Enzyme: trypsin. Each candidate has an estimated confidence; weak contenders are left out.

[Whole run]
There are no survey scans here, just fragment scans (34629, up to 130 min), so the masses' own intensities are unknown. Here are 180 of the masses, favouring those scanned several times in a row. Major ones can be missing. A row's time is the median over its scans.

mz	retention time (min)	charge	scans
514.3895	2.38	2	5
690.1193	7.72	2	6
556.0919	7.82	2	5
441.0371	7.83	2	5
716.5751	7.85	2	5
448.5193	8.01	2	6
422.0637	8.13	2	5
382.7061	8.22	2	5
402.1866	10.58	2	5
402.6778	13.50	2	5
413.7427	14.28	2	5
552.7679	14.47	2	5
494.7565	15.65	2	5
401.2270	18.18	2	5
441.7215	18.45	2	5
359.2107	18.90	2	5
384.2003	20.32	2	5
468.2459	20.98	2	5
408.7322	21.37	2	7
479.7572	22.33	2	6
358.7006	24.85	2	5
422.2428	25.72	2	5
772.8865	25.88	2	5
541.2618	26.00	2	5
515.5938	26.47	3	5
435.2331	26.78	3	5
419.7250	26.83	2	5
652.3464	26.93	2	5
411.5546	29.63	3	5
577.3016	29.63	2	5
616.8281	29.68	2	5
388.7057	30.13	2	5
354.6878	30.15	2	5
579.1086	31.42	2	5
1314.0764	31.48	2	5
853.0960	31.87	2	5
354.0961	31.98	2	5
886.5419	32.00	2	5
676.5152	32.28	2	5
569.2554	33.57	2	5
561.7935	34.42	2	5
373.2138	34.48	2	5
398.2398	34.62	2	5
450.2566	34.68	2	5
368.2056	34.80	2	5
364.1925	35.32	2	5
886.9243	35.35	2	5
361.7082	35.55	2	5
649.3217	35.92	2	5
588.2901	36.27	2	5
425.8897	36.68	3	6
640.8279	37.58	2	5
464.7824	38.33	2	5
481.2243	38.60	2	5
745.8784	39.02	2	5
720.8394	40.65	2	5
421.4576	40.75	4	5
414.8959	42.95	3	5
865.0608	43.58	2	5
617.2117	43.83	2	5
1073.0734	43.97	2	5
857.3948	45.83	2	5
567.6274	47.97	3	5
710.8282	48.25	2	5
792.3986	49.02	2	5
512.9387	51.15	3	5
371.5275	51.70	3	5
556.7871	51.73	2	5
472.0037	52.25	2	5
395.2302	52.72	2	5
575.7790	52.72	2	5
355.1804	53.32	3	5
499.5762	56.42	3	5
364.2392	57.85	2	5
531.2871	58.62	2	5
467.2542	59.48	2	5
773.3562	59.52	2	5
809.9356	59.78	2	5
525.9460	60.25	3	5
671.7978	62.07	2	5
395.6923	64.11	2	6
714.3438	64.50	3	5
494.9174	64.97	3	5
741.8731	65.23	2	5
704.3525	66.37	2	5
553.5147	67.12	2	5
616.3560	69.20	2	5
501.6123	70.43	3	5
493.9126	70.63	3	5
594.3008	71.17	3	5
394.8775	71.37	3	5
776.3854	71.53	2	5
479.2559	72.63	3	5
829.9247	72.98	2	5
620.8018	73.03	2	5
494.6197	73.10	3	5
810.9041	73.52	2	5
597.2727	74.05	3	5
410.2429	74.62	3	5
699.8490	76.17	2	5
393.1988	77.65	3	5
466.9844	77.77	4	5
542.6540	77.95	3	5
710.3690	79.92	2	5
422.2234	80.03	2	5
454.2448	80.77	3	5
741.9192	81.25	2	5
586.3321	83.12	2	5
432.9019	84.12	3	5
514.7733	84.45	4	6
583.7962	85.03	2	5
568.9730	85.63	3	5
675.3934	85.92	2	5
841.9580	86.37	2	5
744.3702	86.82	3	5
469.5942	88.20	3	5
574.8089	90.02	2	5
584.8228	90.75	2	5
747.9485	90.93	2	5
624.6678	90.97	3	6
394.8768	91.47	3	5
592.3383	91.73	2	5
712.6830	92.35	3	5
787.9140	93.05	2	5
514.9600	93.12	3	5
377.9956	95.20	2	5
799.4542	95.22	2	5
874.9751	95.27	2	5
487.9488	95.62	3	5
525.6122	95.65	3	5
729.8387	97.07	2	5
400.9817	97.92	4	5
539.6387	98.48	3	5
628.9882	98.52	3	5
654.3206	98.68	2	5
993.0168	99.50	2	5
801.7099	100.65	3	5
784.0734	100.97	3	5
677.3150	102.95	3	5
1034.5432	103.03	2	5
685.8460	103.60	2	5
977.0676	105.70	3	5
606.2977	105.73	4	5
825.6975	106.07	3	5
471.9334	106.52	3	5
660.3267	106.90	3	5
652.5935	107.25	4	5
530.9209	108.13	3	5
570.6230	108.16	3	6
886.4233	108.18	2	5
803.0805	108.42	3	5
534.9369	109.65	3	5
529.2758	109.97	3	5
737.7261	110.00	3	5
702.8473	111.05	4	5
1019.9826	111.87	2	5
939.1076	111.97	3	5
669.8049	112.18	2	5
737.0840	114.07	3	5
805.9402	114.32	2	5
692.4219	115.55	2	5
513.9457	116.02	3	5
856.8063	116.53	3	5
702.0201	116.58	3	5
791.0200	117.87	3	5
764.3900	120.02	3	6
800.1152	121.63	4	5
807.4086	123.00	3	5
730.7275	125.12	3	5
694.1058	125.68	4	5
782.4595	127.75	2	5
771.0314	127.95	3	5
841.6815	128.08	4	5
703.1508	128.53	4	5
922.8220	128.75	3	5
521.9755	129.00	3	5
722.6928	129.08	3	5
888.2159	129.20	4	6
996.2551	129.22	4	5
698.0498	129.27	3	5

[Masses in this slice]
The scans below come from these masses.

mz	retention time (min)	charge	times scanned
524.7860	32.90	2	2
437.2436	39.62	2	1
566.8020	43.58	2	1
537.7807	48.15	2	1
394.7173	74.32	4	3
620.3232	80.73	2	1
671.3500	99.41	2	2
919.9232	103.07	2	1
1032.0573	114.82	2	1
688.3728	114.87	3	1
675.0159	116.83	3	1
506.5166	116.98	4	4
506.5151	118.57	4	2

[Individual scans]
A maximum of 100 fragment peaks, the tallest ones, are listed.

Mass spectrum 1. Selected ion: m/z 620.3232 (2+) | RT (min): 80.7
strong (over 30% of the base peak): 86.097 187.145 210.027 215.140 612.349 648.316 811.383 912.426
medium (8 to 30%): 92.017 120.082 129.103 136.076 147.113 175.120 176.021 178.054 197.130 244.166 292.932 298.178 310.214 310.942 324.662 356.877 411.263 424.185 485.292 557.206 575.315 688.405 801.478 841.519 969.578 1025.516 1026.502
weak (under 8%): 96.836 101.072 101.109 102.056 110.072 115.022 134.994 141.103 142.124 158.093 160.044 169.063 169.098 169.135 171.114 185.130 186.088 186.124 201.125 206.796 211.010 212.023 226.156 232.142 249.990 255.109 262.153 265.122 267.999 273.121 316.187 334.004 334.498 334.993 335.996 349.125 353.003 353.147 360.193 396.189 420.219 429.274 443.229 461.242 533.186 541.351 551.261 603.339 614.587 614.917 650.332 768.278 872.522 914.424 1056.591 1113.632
Matched peaks: 175.120 y1 +R; 232.142 y2 +G; 420.219 y4 +ST; 551.261 y5 +M; 648.316 y6 +P; 324.662 y6^2+; 811.383 y7 +Y; 912.426 y8 +T; 1025.516 y9 +L; 215.140 b2 +LT; 429.274 b4 +LT; 158.093 y1-NH3; 197.130 b2-H2O; 310.214 b3-H2O; 411.263 b4-H2O; 187.145 a2; 265.122 internal-TY; 298.178 internal-TLT-H2O; 316.187 internal-TLT; 86.097 imm(L/I); 136.076 imm(Y)
Candidate peptides: {"LTLTYPMSTGR": 0.99}

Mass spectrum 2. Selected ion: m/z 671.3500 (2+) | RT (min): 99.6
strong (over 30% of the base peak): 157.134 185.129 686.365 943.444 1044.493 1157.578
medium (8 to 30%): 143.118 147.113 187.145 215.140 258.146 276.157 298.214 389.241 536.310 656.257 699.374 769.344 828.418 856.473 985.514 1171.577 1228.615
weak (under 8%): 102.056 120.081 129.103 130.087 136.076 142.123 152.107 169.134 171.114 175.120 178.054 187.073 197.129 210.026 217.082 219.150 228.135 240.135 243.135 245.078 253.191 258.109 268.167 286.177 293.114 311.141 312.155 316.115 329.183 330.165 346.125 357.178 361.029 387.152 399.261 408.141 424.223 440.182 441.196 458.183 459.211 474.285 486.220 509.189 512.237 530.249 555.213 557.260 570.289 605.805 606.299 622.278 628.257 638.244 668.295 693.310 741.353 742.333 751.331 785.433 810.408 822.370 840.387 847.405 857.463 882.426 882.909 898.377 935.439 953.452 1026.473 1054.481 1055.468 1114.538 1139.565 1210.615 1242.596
Matched peaks: 147.113 y1 +K; 276.157 y2 +E; 389.241 y3 +I; 536.310 y4 +F; 699.374 y5 +Y; 828.418 y6 +E; 943.444 y7 +D; 1044.493 y8 +T; 1157.578 y9 +L; 1228.615 y10 +A; 185.129 b2 +IA; 298.214 b3 +L; 399.261 b4 +T; 129.103 y1-H2O; 130.087 y1-NH3; 258.146 y2-H2O; 810.408 y6-H2O; 1026.473 y8-H2O; 1139.565 y9-H2O; 570.289 y9-H2O^2+; 1210.615 y10-H2O; 605.805 y10-H2O^2+; 606.299 y10-NH3^2+; 157.134 a2; 187.145 internal-LT-CO; 197.129 internal-LT-H2O; 215.140 internal-LT; 217.082 internal-TD; 243.135 internal-IE; 245.078 internal-DE; 268.167 internal-ALT-H2O; 286.177 internal-ALT; 293.114 internal-EY; 311.141 internal-YF; 312.155 internal-LTD-H2O; 330.165 internal-LTD; 346.125 internal-TDE; 408.141 internal-DEY; 424.223 internal-YFI; 440.182 internal-EYF; 459.211 internal-LTDE; 509.189 internal-TDEY; 555.213 internal-DEYF; 102.056 imm(E); 120.081 imm(F); 136.076 imm(Y)
Candidate peptides: {"IALTDEYFIEK": 0.99}

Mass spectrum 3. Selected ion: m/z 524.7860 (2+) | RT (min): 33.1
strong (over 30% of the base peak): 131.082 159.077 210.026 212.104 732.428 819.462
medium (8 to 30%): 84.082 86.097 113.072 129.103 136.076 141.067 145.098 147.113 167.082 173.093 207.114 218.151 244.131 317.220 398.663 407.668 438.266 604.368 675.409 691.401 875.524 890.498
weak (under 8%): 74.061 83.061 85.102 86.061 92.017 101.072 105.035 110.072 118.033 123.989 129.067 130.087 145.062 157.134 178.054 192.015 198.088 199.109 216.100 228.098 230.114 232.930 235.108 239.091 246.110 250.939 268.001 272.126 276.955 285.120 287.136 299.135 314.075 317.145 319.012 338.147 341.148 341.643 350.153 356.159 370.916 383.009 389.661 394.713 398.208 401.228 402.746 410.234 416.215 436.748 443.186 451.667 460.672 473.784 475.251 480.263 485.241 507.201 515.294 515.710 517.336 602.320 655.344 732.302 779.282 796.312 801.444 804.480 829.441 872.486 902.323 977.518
Matched peaks: 147.113 y1 +K; 218.151 y2 +A; 317.220 y3 +V; 517.336 y5 +SL; 604.368 y6 +S; 675.409 y7 +A; 732.428 y8 +G; 819.462 y9 +S; 410.234 y9^2+; 890.498 y10 +A; 159.077 b2 +AS; 230.114 b3 +A; 317.145 b4 +S; 129.103 y1-H2O; 130.087 y1-NH3; 801.444 y9-H2O; 401.228 y9-H2O^2+; 872.486 y10-H2O; 436.748 y10-H2O^2+; 480.263 y11-H2O^2+; 141.067 b2-H2O; 212.104 b3-H2O; 299.135 b4-H2O; 356.159 b5-H2O; 131.082 a2; 101.072 internal-GA-CO; 129.067 internal-GA; 145.062 internal-SG; 198.088 internal-ASG-H2O; 216.100 internal-ASG; 228.098 internal-SAS-H2O; 246.110 internal-SAS; 287.136 internal-ASGA; 84.082 imm(K-NH3); 86.097 imm(L/I)
Candidate peptides: {"ASASGASSLVAK": 0.99}

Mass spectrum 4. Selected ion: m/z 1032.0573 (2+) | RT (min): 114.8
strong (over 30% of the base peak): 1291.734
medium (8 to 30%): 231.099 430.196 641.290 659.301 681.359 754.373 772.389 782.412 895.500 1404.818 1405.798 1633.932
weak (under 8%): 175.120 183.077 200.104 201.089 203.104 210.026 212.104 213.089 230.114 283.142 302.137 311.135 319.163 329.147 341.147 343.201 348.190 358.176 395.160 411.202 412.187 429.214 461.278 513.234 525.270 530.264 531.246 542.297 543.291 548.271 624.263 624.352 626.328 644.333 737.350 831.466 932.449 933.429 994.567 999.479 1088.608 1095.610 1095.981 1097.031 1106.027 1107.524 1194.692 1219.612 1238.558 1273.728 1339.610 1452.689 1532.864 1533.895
Matched peaks: 348.190 y4; 461.278 y5 +L; 681.359 y7 +GY; 782.412 y8 +T; 895.500 y9 +L; 994.567 y10 +V; 1095.610 y11 +T; 1194.692 y12 +V; 1291.734 y13 +P; 1404.818 y14 +I; 1532.864 y15 +Q; 1633.932 y16 +T; 231.099 b2 +TE; 302.137 b3 +A; 430.196 b4 +Q; 531.246 b5 +T; 659.301 b6 +Q; 772.389 b7 +I; 1273.728 y13-H2O; 213.089 b2-H2O; 412.187 b4-H2O; 513.234 b5-H2O; 641.290 b6-H2O; 754.373 b7-H2O; 203.104 a2; 183.077 internal-EA-H2O; 200.104 internal-AQ; 201.089 internal-EA; 212.104 internal-QT-H2O; 230.114 internal-QT; 311.135 internal-EAQ-H2O; 329.147 internal-EAQ; 343.201 internal-TQI; 358.176 internal-QTQ; 429.214 internal-AQTQ
Candidate peptides: {"TEAQTQIPVTVLTGYLGSGK": 0.99}

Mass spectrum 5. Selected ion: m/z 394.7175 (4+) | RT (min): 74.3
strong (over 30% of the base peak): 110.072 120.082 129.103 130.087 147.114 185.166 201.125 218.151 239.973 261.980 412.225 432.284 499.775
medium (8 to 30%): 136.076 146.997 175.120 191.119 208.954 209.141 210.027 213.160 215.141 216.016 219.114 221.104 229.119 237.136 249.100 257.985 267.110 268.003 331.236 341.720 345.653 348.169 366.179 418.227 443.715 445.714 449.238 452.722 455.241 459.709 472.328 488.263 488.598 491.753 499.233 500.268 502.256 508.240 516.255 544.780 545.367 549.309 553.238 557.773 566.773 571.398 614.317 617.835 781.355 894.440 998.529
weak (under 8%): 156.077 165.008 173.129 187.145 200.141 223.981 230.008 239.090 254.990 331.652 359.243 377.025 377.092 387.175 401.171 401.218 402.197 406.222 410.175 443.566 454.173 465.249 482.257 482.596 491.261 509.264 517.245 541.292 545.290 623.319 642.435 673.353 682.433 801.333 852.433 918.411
Matched peaks: 147.114 y1 +K; 218.151 y2 +A; 331.236 y3 +L; 432.284 y4 +T; 545.367 y5 +I; 682.433 y6 +H; 341.720 y6^2+; 998.529 y9 +SND; 499.775 y9^2+; 549.309 y10^2+ +V; 617.835 y11^2+ +H; 412.225 y11^3+; 455.241 y12^3+ +E; 488.263 y13^3+ +V; 213.160 b2 +LV; 894.440 b8; 516.255 b9^2+ +H; 623.319 b11^2+ +IT; 129.103 y1-H2O; 130.087 y1-NH3; 200.141 y2-H2O; 201.125 y2-NH3; 491.261 y9-NH3^2+; 673.353 y12-H2O^2+; 614.317 b11-H2O^2+; 185.166 a2; 187.145 internal-IT-CO; 209.141 internal-HV-CO; 215.141 internal-IT; 229.119 internal-VE; 237.136 internal-HV; 249.100 internal-EH-H2O; 267.110 internal-EH; 348.169 internal-VEH-H2O; 366.179 internal-VEH; 454.173 internal-SNDH; 465.249 internal-VEHV; 110.072 imm(H); 488.598 y13^3+ isotope
Candidate peptides: {"LVEHVSNDHITLAK": 0.99}
Further peaks fit a co-eluting peptide: FAVLLAR (2+, m/z 395.25): 175.120 y1; 219.114 b2; 359.243 y3; 472.328 y4; 571.398 y5; 642.435 y6

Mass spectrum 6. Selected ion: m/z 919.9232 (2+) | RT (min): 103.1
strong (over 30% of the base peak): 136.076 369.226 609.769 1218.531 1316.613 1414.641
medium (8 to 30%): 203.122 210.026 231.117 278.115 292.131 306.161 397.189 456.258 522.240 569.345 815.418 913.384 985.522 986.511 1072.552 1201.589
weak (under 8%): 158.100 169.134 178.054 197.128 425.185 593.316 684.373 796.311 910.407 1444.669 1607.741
Matched peaks: 369.226 y3 +PPR; 456.258 y4 +S; 569.345 y5 +L; 684.373 y6 +D; 815.418 y7 +M; 985.522 y9 +GL; 1072.552 y10 +S; 1201.589 y11 +E; 1316.613 y12 +D; 1444.669 y13 +Q; 1607.741 y14 +Y; 231.117 b2 +MV; 522.240 b4 +YQ; 203.122 a2; 910.407 p-H2O^2+; 292.131 internal-YQ; 136.076 imm(Y)
Candidate peptides: {"MVYQDESGLMDLSPPR at M+1": 0.90}

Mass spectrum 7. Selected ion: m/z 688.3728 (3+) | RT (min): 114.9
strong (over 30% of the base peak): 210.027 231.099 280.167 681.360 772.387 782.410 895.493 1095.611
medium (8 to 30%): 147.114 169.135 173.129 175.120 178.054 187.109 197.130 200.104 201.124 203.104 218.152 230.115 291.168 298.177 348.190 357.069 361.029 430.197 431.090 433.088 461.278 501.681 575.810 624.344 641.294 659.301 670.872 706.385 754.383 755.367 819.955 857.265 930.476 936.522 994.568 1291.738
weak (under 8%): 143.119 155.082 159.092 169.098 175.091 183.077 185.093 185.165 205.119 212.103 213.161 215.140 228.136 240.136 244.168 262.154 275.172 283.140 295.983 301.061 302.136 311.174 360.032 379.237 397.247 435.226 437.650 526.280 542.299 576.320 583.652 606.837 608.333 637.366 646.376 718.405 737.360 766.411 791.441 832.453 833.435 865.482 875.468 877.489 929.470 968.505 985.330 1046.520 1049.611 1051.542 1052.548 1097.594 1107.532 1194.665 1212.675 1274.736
The same neutral mass as scan 4, at another charge and at about the same time. Shared peaks include that scan's y5, y7, y8, y9, y10, y11, y12 and y13.
Matched peaks: 147.114 y1 +K; 291.168 y3 +SG; 348.190 y4 +G; 461.278 y5 +L; 624.344 y6 +Y; 681.360 y7 +G; 782.410 y8 +T; 895.493 y9 +L; 994.568 y10 +V; 1095.611 y11 +T; 1194.665 y12 +V; 1291.738 y13 +P; 646.376 y13^2+; 231.099 b2 +TE; 302.136 b3 +A; 430.197 b4 +Q; 659.301 b6 +TQ; 772.387 b7 +I; 968.505 b9 +PV; 187.109 y2-NH3; 877.489 y9-H2O; 637.366 y13-H2O^2+; 641.294 b6-H2O; 754.383 b7-H2O; 755.367 b7-NH3; 1051.542 b10-H2O; 1052.548 b10-NH3; 203.104 a2; 169.135 internal-PV-CO; 173.129 internal-VT-CO; 185.165 internal-VL-CO; 197.130 internal-PV; 200.104 internal-AQ; 201.124 internal-VT; 212.103 internal-QT-H2O; 213.161 internal-VL; 215.140 internal-LT; 230.115 internal-QT; 280.167 internal-PVT-H2O; 298.177 internal-PVT; 397.247 internal-PVTV; 435.226 internal-LTGY
Candidate peptides: {"TEAQTQIPVTVLTGYLGSGK": 0.99}

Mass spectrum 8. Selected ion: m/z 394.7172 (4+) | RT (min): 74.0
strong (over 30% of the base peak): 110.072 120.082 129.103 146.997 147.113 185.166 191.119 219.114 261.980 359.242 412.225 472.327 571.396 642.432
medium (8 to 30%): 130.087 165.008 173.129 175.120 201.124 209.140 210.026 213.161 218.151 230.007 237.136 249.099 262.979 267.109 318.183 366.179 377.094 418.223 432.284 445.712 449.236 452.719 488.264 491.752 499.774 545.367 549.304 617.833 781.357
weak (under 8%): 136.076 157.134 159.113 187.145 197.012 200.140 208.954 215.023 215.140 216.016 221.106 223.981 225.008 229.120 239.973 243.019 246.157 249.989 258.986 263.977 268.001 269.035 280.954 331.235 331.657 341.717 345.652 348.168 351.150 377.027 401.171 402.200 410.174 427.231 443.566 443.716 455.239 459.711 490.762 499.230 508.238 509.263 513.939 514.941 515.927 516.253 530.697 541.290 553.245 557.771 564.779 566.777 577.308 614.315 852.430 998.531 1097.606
The same precursor as scan 5 and at about the same time. The peaks in common include scan 5's y6^2+, y9, y9^2+, y10^2+, y11^2+, y11^3+, y12^3+ and y13^3+.
Matched peaks: 147.113 y1 +K; 218.151 y2 +A; 331.235 y3 +L; 432.284 y4 +T; 545.367 y5 +I; 341.717 y6^2+ +H; 998.531 y9 +SND; 499.774 y9^2+; 1097.606 y10 +V; 549.304 y10^2+; 617.833 y11^2+ +H; 412.225 y11^3+; 455.239 y12^3+ +E; 488.264 y13^3+ +V; 213.161 b2 +LV; 516.253 b9^2+; 129.103 y1-H2O; 130.087 y1-NH3; 200.140 y2-H2O; 201.124 y2-NH3; 490.762 y9-H2O^2+; 614.315 b11-H2O^2+; 185.166 a2; 348.168 internal-VEH-H2O; 366.179 internal-VEH; 110.072 imm(H)
Candidate peptides: {"LVEHVSNDHITLAK": 0.99}
Further peaks fit a co-eluting peptide: FAVLLAR (2+, m/z 395.25): 175.120 y1; 219.114 b2; 246.157 y2; 318.183 b3; 359.242 y3; 472.327 y4; 571.396 y5; 642.432 y6

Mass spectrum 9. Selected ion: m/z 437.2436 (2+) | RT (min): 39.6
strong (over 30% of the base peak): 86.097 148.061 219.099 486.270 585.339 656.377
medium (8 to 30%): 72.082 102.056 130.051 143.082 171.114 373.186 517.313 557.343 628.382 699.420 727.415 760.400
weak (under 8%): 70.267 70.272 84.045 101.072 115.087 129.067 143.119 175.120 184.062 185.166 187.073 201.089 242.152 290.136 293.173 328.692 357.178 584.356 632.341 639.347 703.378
Matched peaks: 175.120 y1 +R; 517.313 y5; 632.341 y6 +D; 703.378 y7 +A; 760.400 y8 +G; 171.114 b2 +LG; 242.152 b3 +A; 357.178 b4 +D; 143.119 a2; 72.082 imm(V); 86.097 imm(L/I)
Candidate peptides: {"LGADGSVVR": 0.99}
Further peaks fit a co-eluting peptide: RTDLVAAE (2+, m/z 437.74): 148.061 y1; 219.099 y2; 290.136 y3; 373.186 b3; 486.270 b4; 585.339 b5; 656.377 b6; 727.415 b7

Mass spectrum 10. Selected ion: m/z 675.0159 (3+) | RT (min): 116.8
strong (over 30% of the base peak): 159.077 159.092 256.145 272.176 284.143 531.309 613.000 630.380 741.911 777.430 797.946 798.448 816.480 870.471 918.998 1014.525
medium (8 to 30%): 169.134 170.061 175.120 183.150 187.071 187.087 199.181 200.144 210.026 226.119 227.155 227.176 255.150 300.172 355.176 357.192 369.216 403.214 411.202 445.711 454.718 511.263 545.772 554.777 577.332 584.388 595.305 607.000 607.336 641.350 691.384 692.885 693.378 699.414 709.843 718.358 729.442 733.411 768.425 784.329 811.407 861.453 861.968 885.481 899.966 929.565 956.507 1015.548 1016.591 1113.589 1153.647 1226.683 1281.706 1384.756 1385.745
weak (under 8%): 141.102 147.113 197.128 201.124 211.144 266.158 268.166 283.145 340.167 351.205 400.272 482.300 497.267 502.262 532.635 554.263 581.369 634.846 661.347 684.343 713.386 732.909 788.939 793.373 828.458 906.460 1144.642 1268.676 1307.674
Matched peaks: 147.113 y1 +K; 531.309 y4 +PMR; 266.158 y4^2+; 630.380 y5 +V; 729.442 y6 +V; 816.480 y7 +S; 929.565 y8 +L; 1016.591 y9 +S; 1153.647 y10 +H; 577.332 y10^2+; 1268.676 y11 +D; 634.846 y11^2+; 691.384 y12^2+ +I; 741.911 y13^2+ +T; 777.430 y14^2+ +A; 870.471 y15^2+ +W; 918.998 y16^2+ +P; 613.000 y16^3+; 187.071 b2 +DA; 732.909 y13-H2O^2+; 768.425 y14-H2O^2+; 861.453 y15-H2O^2+; 861.968 y15-NH3^2+; 159.077 a2; 355.176 internal-APW; 159.092 imm(W); 733.411 y13-H2O^2+ isotope
Candidate peptides: {"DAPWATIDHSLSVVPMRK": 0.90}

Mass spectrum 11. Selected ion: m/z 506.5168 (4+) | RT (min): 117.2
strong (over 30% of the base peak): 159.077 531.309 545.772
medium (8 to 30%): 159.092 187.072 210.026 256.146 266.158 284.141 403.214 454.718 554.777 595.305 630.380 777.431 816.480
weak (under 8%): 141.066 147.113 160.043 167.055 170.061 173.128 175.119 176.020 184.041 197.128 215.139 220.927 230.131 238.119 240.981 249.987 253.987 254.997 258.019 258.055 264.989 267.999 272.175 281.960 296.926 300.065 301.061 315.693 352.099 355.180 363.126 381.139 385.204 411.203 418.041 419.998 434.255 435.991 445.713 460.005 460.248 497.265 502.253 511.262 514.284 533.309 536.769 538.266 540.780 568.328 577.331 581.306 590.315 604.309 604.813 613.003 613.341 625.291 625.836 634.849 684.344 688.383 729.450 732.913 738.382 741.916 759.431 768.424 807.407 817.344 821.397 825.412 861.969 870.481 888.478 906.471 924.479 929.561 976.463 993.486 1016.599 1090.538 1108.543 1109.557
The same neutral mass as scan 10, at another charge and at about the same time. The peaks in common include that scan's y8, y9, y10^2+, y11^2+, y13^2+, y14^2+, y15^2+ and y16^3+.
Matched peaks: 147.113 y1 +K; 434.255 y3 +MR; 531.309 y4 +P; 266.158 y4^2+; 630.380 y5 +V; 315.693 y5^2+; 729.450 y6 +V; 816.480 y7 +S; 929.561 y8 +L; 1016.599 y9 +S; 577.331 y10^2+ +H; 634.849 y11^2+ +D; 741.916 y13^2+ +TI; 777.431 y14^2+ +A; 870.481 y15^2+ +W; 613.003 y16^3+ +P; 460.005 y16^4+; 187.072 b2 +DA; 514.284 y4-NH3; 568.328 y10-H2O^2+; 625.836 y11-H2O^2+; 732.913 y13-H2O^2+; 768.424 y14-H2O^2+; 861.969 y15-NH3^2+; 159.077 a2; 197.128 internal-VP; 215.139 internal-TI; 256.146 internal-PW-CO; 284.141 internal-PW; 355.180 internal-APW; 385.204 internal-PMR; 159.092 imm(W)
Candidate peptides: {"DAPWATIDHSLSVVPMRK": 0.99}

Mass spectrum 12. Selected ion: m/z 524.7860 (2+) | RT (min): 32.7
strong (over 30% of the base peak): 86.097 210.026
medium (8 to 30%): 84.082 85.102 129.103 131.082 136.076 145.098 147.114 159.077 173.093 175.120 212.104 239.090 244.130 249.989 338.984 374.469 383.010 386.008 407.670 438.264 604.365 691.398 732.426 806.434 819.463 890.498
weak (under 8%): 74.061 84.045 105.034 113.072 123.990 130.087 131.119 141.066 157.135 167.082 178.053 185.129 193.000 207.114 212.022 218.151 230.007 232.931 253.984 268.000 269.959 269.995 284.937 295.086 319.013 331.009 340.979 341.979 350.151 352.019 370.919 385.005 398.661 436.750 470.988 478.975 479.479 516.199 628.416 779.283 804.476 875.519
The same precursor as scan 3 and at about the same time. The peaks in common include scan 3's b2, y1, y2, y6, y8, y9 and y10.
Matched peaks: 147.114 y1 +K; 218.151 y2 +A; 604.365 y6; 732.426 y8 +GA; 819.463 y9 +S; 890.498 y10 +A; 159.077 b2 +AS; 129.103 y1-H2O; 130.087 y1-NH3; 436.750 y10-H2O^2+; 141.066 b2-H2O; 212.104 b3-H2O; 131.082 a2; 84.082 imm(K-NH3); 86.097 imm(L/I)
Candidate peptides: {"ASASGASSLVAK": 0.99}

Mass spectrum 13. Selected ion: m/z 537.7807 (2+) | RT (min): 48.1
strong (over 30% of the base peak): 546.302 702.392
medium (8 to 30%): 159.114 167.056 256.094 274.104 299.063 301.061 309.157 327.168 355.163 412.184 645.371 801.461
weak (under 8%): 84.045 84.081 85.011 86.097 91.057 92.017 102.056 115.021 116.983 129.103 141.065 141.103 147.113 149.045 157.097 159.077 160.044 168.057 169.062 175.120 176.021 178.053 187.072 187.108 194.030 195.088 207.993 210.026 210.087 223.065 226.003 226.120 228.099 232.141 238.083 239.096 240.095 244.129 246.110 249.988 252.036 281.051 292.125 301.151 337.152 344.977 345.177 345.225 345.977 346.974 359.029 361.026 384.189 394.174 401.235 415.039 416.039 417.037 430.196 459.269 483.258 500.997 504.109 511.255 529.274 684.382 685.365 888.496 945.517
Matched peaks: 175.120 y1 +R; 232.141 y2 +G; 345.225 y3 +L; 459.269 y4 +N; 546.302 y5 +S; 645.371 y6 +V; 702.392 y7 +G; 801.461 y8 +V; 401.235 y8^2+; 888.496 y9 +S; 945.517 y10 +G; 187.072 b2 +EG; 274.104 b3 +S; 430.196 b5 +VG; 684.382 y7-H2O; 685.365 y7-NH3; 169.062 b2-H2O; 256.094 b3-H2O; 355.163 b4-H2O; 412.184 b5-H2O; 511.255 b6-H2O; 102.056 a1; 159.077 a2; 246.110 a3; 529.274 p-NH3^2+; 129.103 internal-VG-CO; 157.097 internal-VG; 159.114 internal-SV-CO; 187.108 internal-SV; 226.120 internal-GSV-H2O; 244.129 internal-GSV; 301.151 internal-VSN; 84.045 imm(E-H2O); 86.097 imm(L/I)
Candidate peptides: {"EGSVGVSNLGR": 0.99}

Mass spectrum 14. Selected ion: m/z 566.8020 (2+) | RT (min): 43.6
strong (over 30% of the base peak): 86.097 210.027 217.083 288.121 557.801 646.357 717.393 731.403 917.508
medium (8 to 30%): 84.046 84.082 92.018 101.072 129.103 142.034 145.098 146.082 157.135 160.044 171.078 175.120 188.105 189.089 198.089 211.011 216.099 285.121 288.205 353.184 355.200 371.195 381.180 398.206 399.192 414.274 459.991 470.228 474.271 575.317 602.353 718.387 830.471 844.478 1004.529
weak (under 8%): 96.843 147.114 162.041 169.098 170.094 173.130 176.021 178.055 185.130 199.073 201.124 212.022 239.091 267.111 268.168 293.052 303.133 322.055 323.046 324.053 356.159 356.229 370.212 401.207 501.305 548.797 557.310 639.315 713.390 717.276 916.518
Matched peaks: 175.120 y1 +R; 288.205 y2 +I; 474.271 y4 +GE; 575.317 y5 +T; 646.357 y6 +A; 717.393 y7 +A; 830.471 y8 +I; 917.508 y9 +S; 1004.529 y10 +S; 216.099 b2 +QS; 303.133 b3 +S; 557.310 y5-H2O; 198.089 b2-H2O; 199.073 b2-NH3; 285.121 b3-H2O; 398.206 b4-H2O; 399.192 b4-NH3; 470.228 b5-NH3; 101.072 a1; 188.105 a2; 557.801 p-H2O^2+; 157.135 internal-IA-CO; 173.130 internal-SI-CO; 185.130 internal-IA; 201.124 internal-SI; 84.046 imm(E-H2O); 86.097 imm(L/I)
Candidate peptides: {"QSSIAATGEIR": 0.99}
Further peaks fit a co-eluting peptide: TDAIETSPAVK (2+, m/z 566.30): 147.114 y1; 217.083 b2; 288.121 b3; 401.207 b4; 414.274 y4; 501.305 y5; 602.353 y6; 731.403 y7; 844.478 y8

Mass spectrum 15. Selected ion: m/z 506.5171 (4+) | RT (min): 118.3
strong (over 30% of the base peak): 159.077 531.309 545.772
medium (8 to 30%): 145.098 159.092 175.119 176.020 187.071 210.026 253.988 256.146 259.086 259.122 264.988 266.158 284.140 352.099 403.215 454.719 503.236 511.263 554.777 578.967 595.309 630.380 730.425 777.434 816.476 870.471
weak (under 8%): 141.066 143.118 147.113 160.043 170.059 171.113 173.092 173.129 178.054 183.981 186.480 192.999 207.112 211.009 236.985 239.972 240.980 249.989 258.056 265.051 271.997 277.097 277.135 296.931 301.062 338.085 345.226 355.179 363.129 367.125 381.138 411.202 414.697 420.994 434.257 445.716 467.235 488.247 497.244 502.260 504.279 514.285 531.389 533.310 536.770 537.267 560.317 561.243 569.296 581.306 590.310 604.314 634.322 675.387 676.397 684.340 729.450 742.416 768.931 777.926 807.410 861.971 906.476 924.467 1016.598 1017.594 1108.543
The same precursor as scan 11. Shared peaks include that scan's y4, y4^2+, y5, y6, y7, y9, y14^2+ and y15^2+.
Matched peaks: 147.113 y1 +K; 434.257 y3 +MR; 531.309 y4 +P; 266.158 y4^2+; 630.380 y5 +V; 729.450 y6 +V; 816.476 y7 +S; 1016.598 y9 +SL; 777.434 y14^2+; 870.471 y15^2+ +W; 187.071 b2 +DA; 514.285 y4-NH3; 159.077 a2; 502.260 p-NH3^4+; 355.179 internal-APW; 684.340 internal-PWATID; 159.092 imm(W)
Candidate peptides: {"DAPWATIDHSLSVVPMRK": 0.99}

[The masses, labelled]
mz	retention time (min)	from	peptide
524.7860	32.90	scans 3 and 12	ASASGASSLVAK
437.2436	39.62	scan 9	LGADGSVVR
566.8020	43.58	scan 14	QSSIAATGEIR
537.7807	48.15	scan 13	EGSVGVSNLGR
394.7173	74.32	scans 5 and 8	LVEHVSNDHITLAK
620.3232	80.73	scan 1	LTLTYPMSTGR
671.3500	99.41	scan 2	IALTDEYFIEK
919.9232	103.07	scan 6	MVYQDESGLMDLSPPR at M+1
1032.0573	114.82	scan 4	TEAQTQIPVTVLTGYLGSGK
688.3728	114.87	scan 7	TEAQTQIPVTVLTGYLGSGK
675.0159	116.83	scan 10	DAPWATIDHSLSVVPMRK
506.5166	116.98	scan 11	DAPWATIDHSLSVVPMRK
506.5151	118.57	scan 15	DAPWATIDHSLSVVPMRK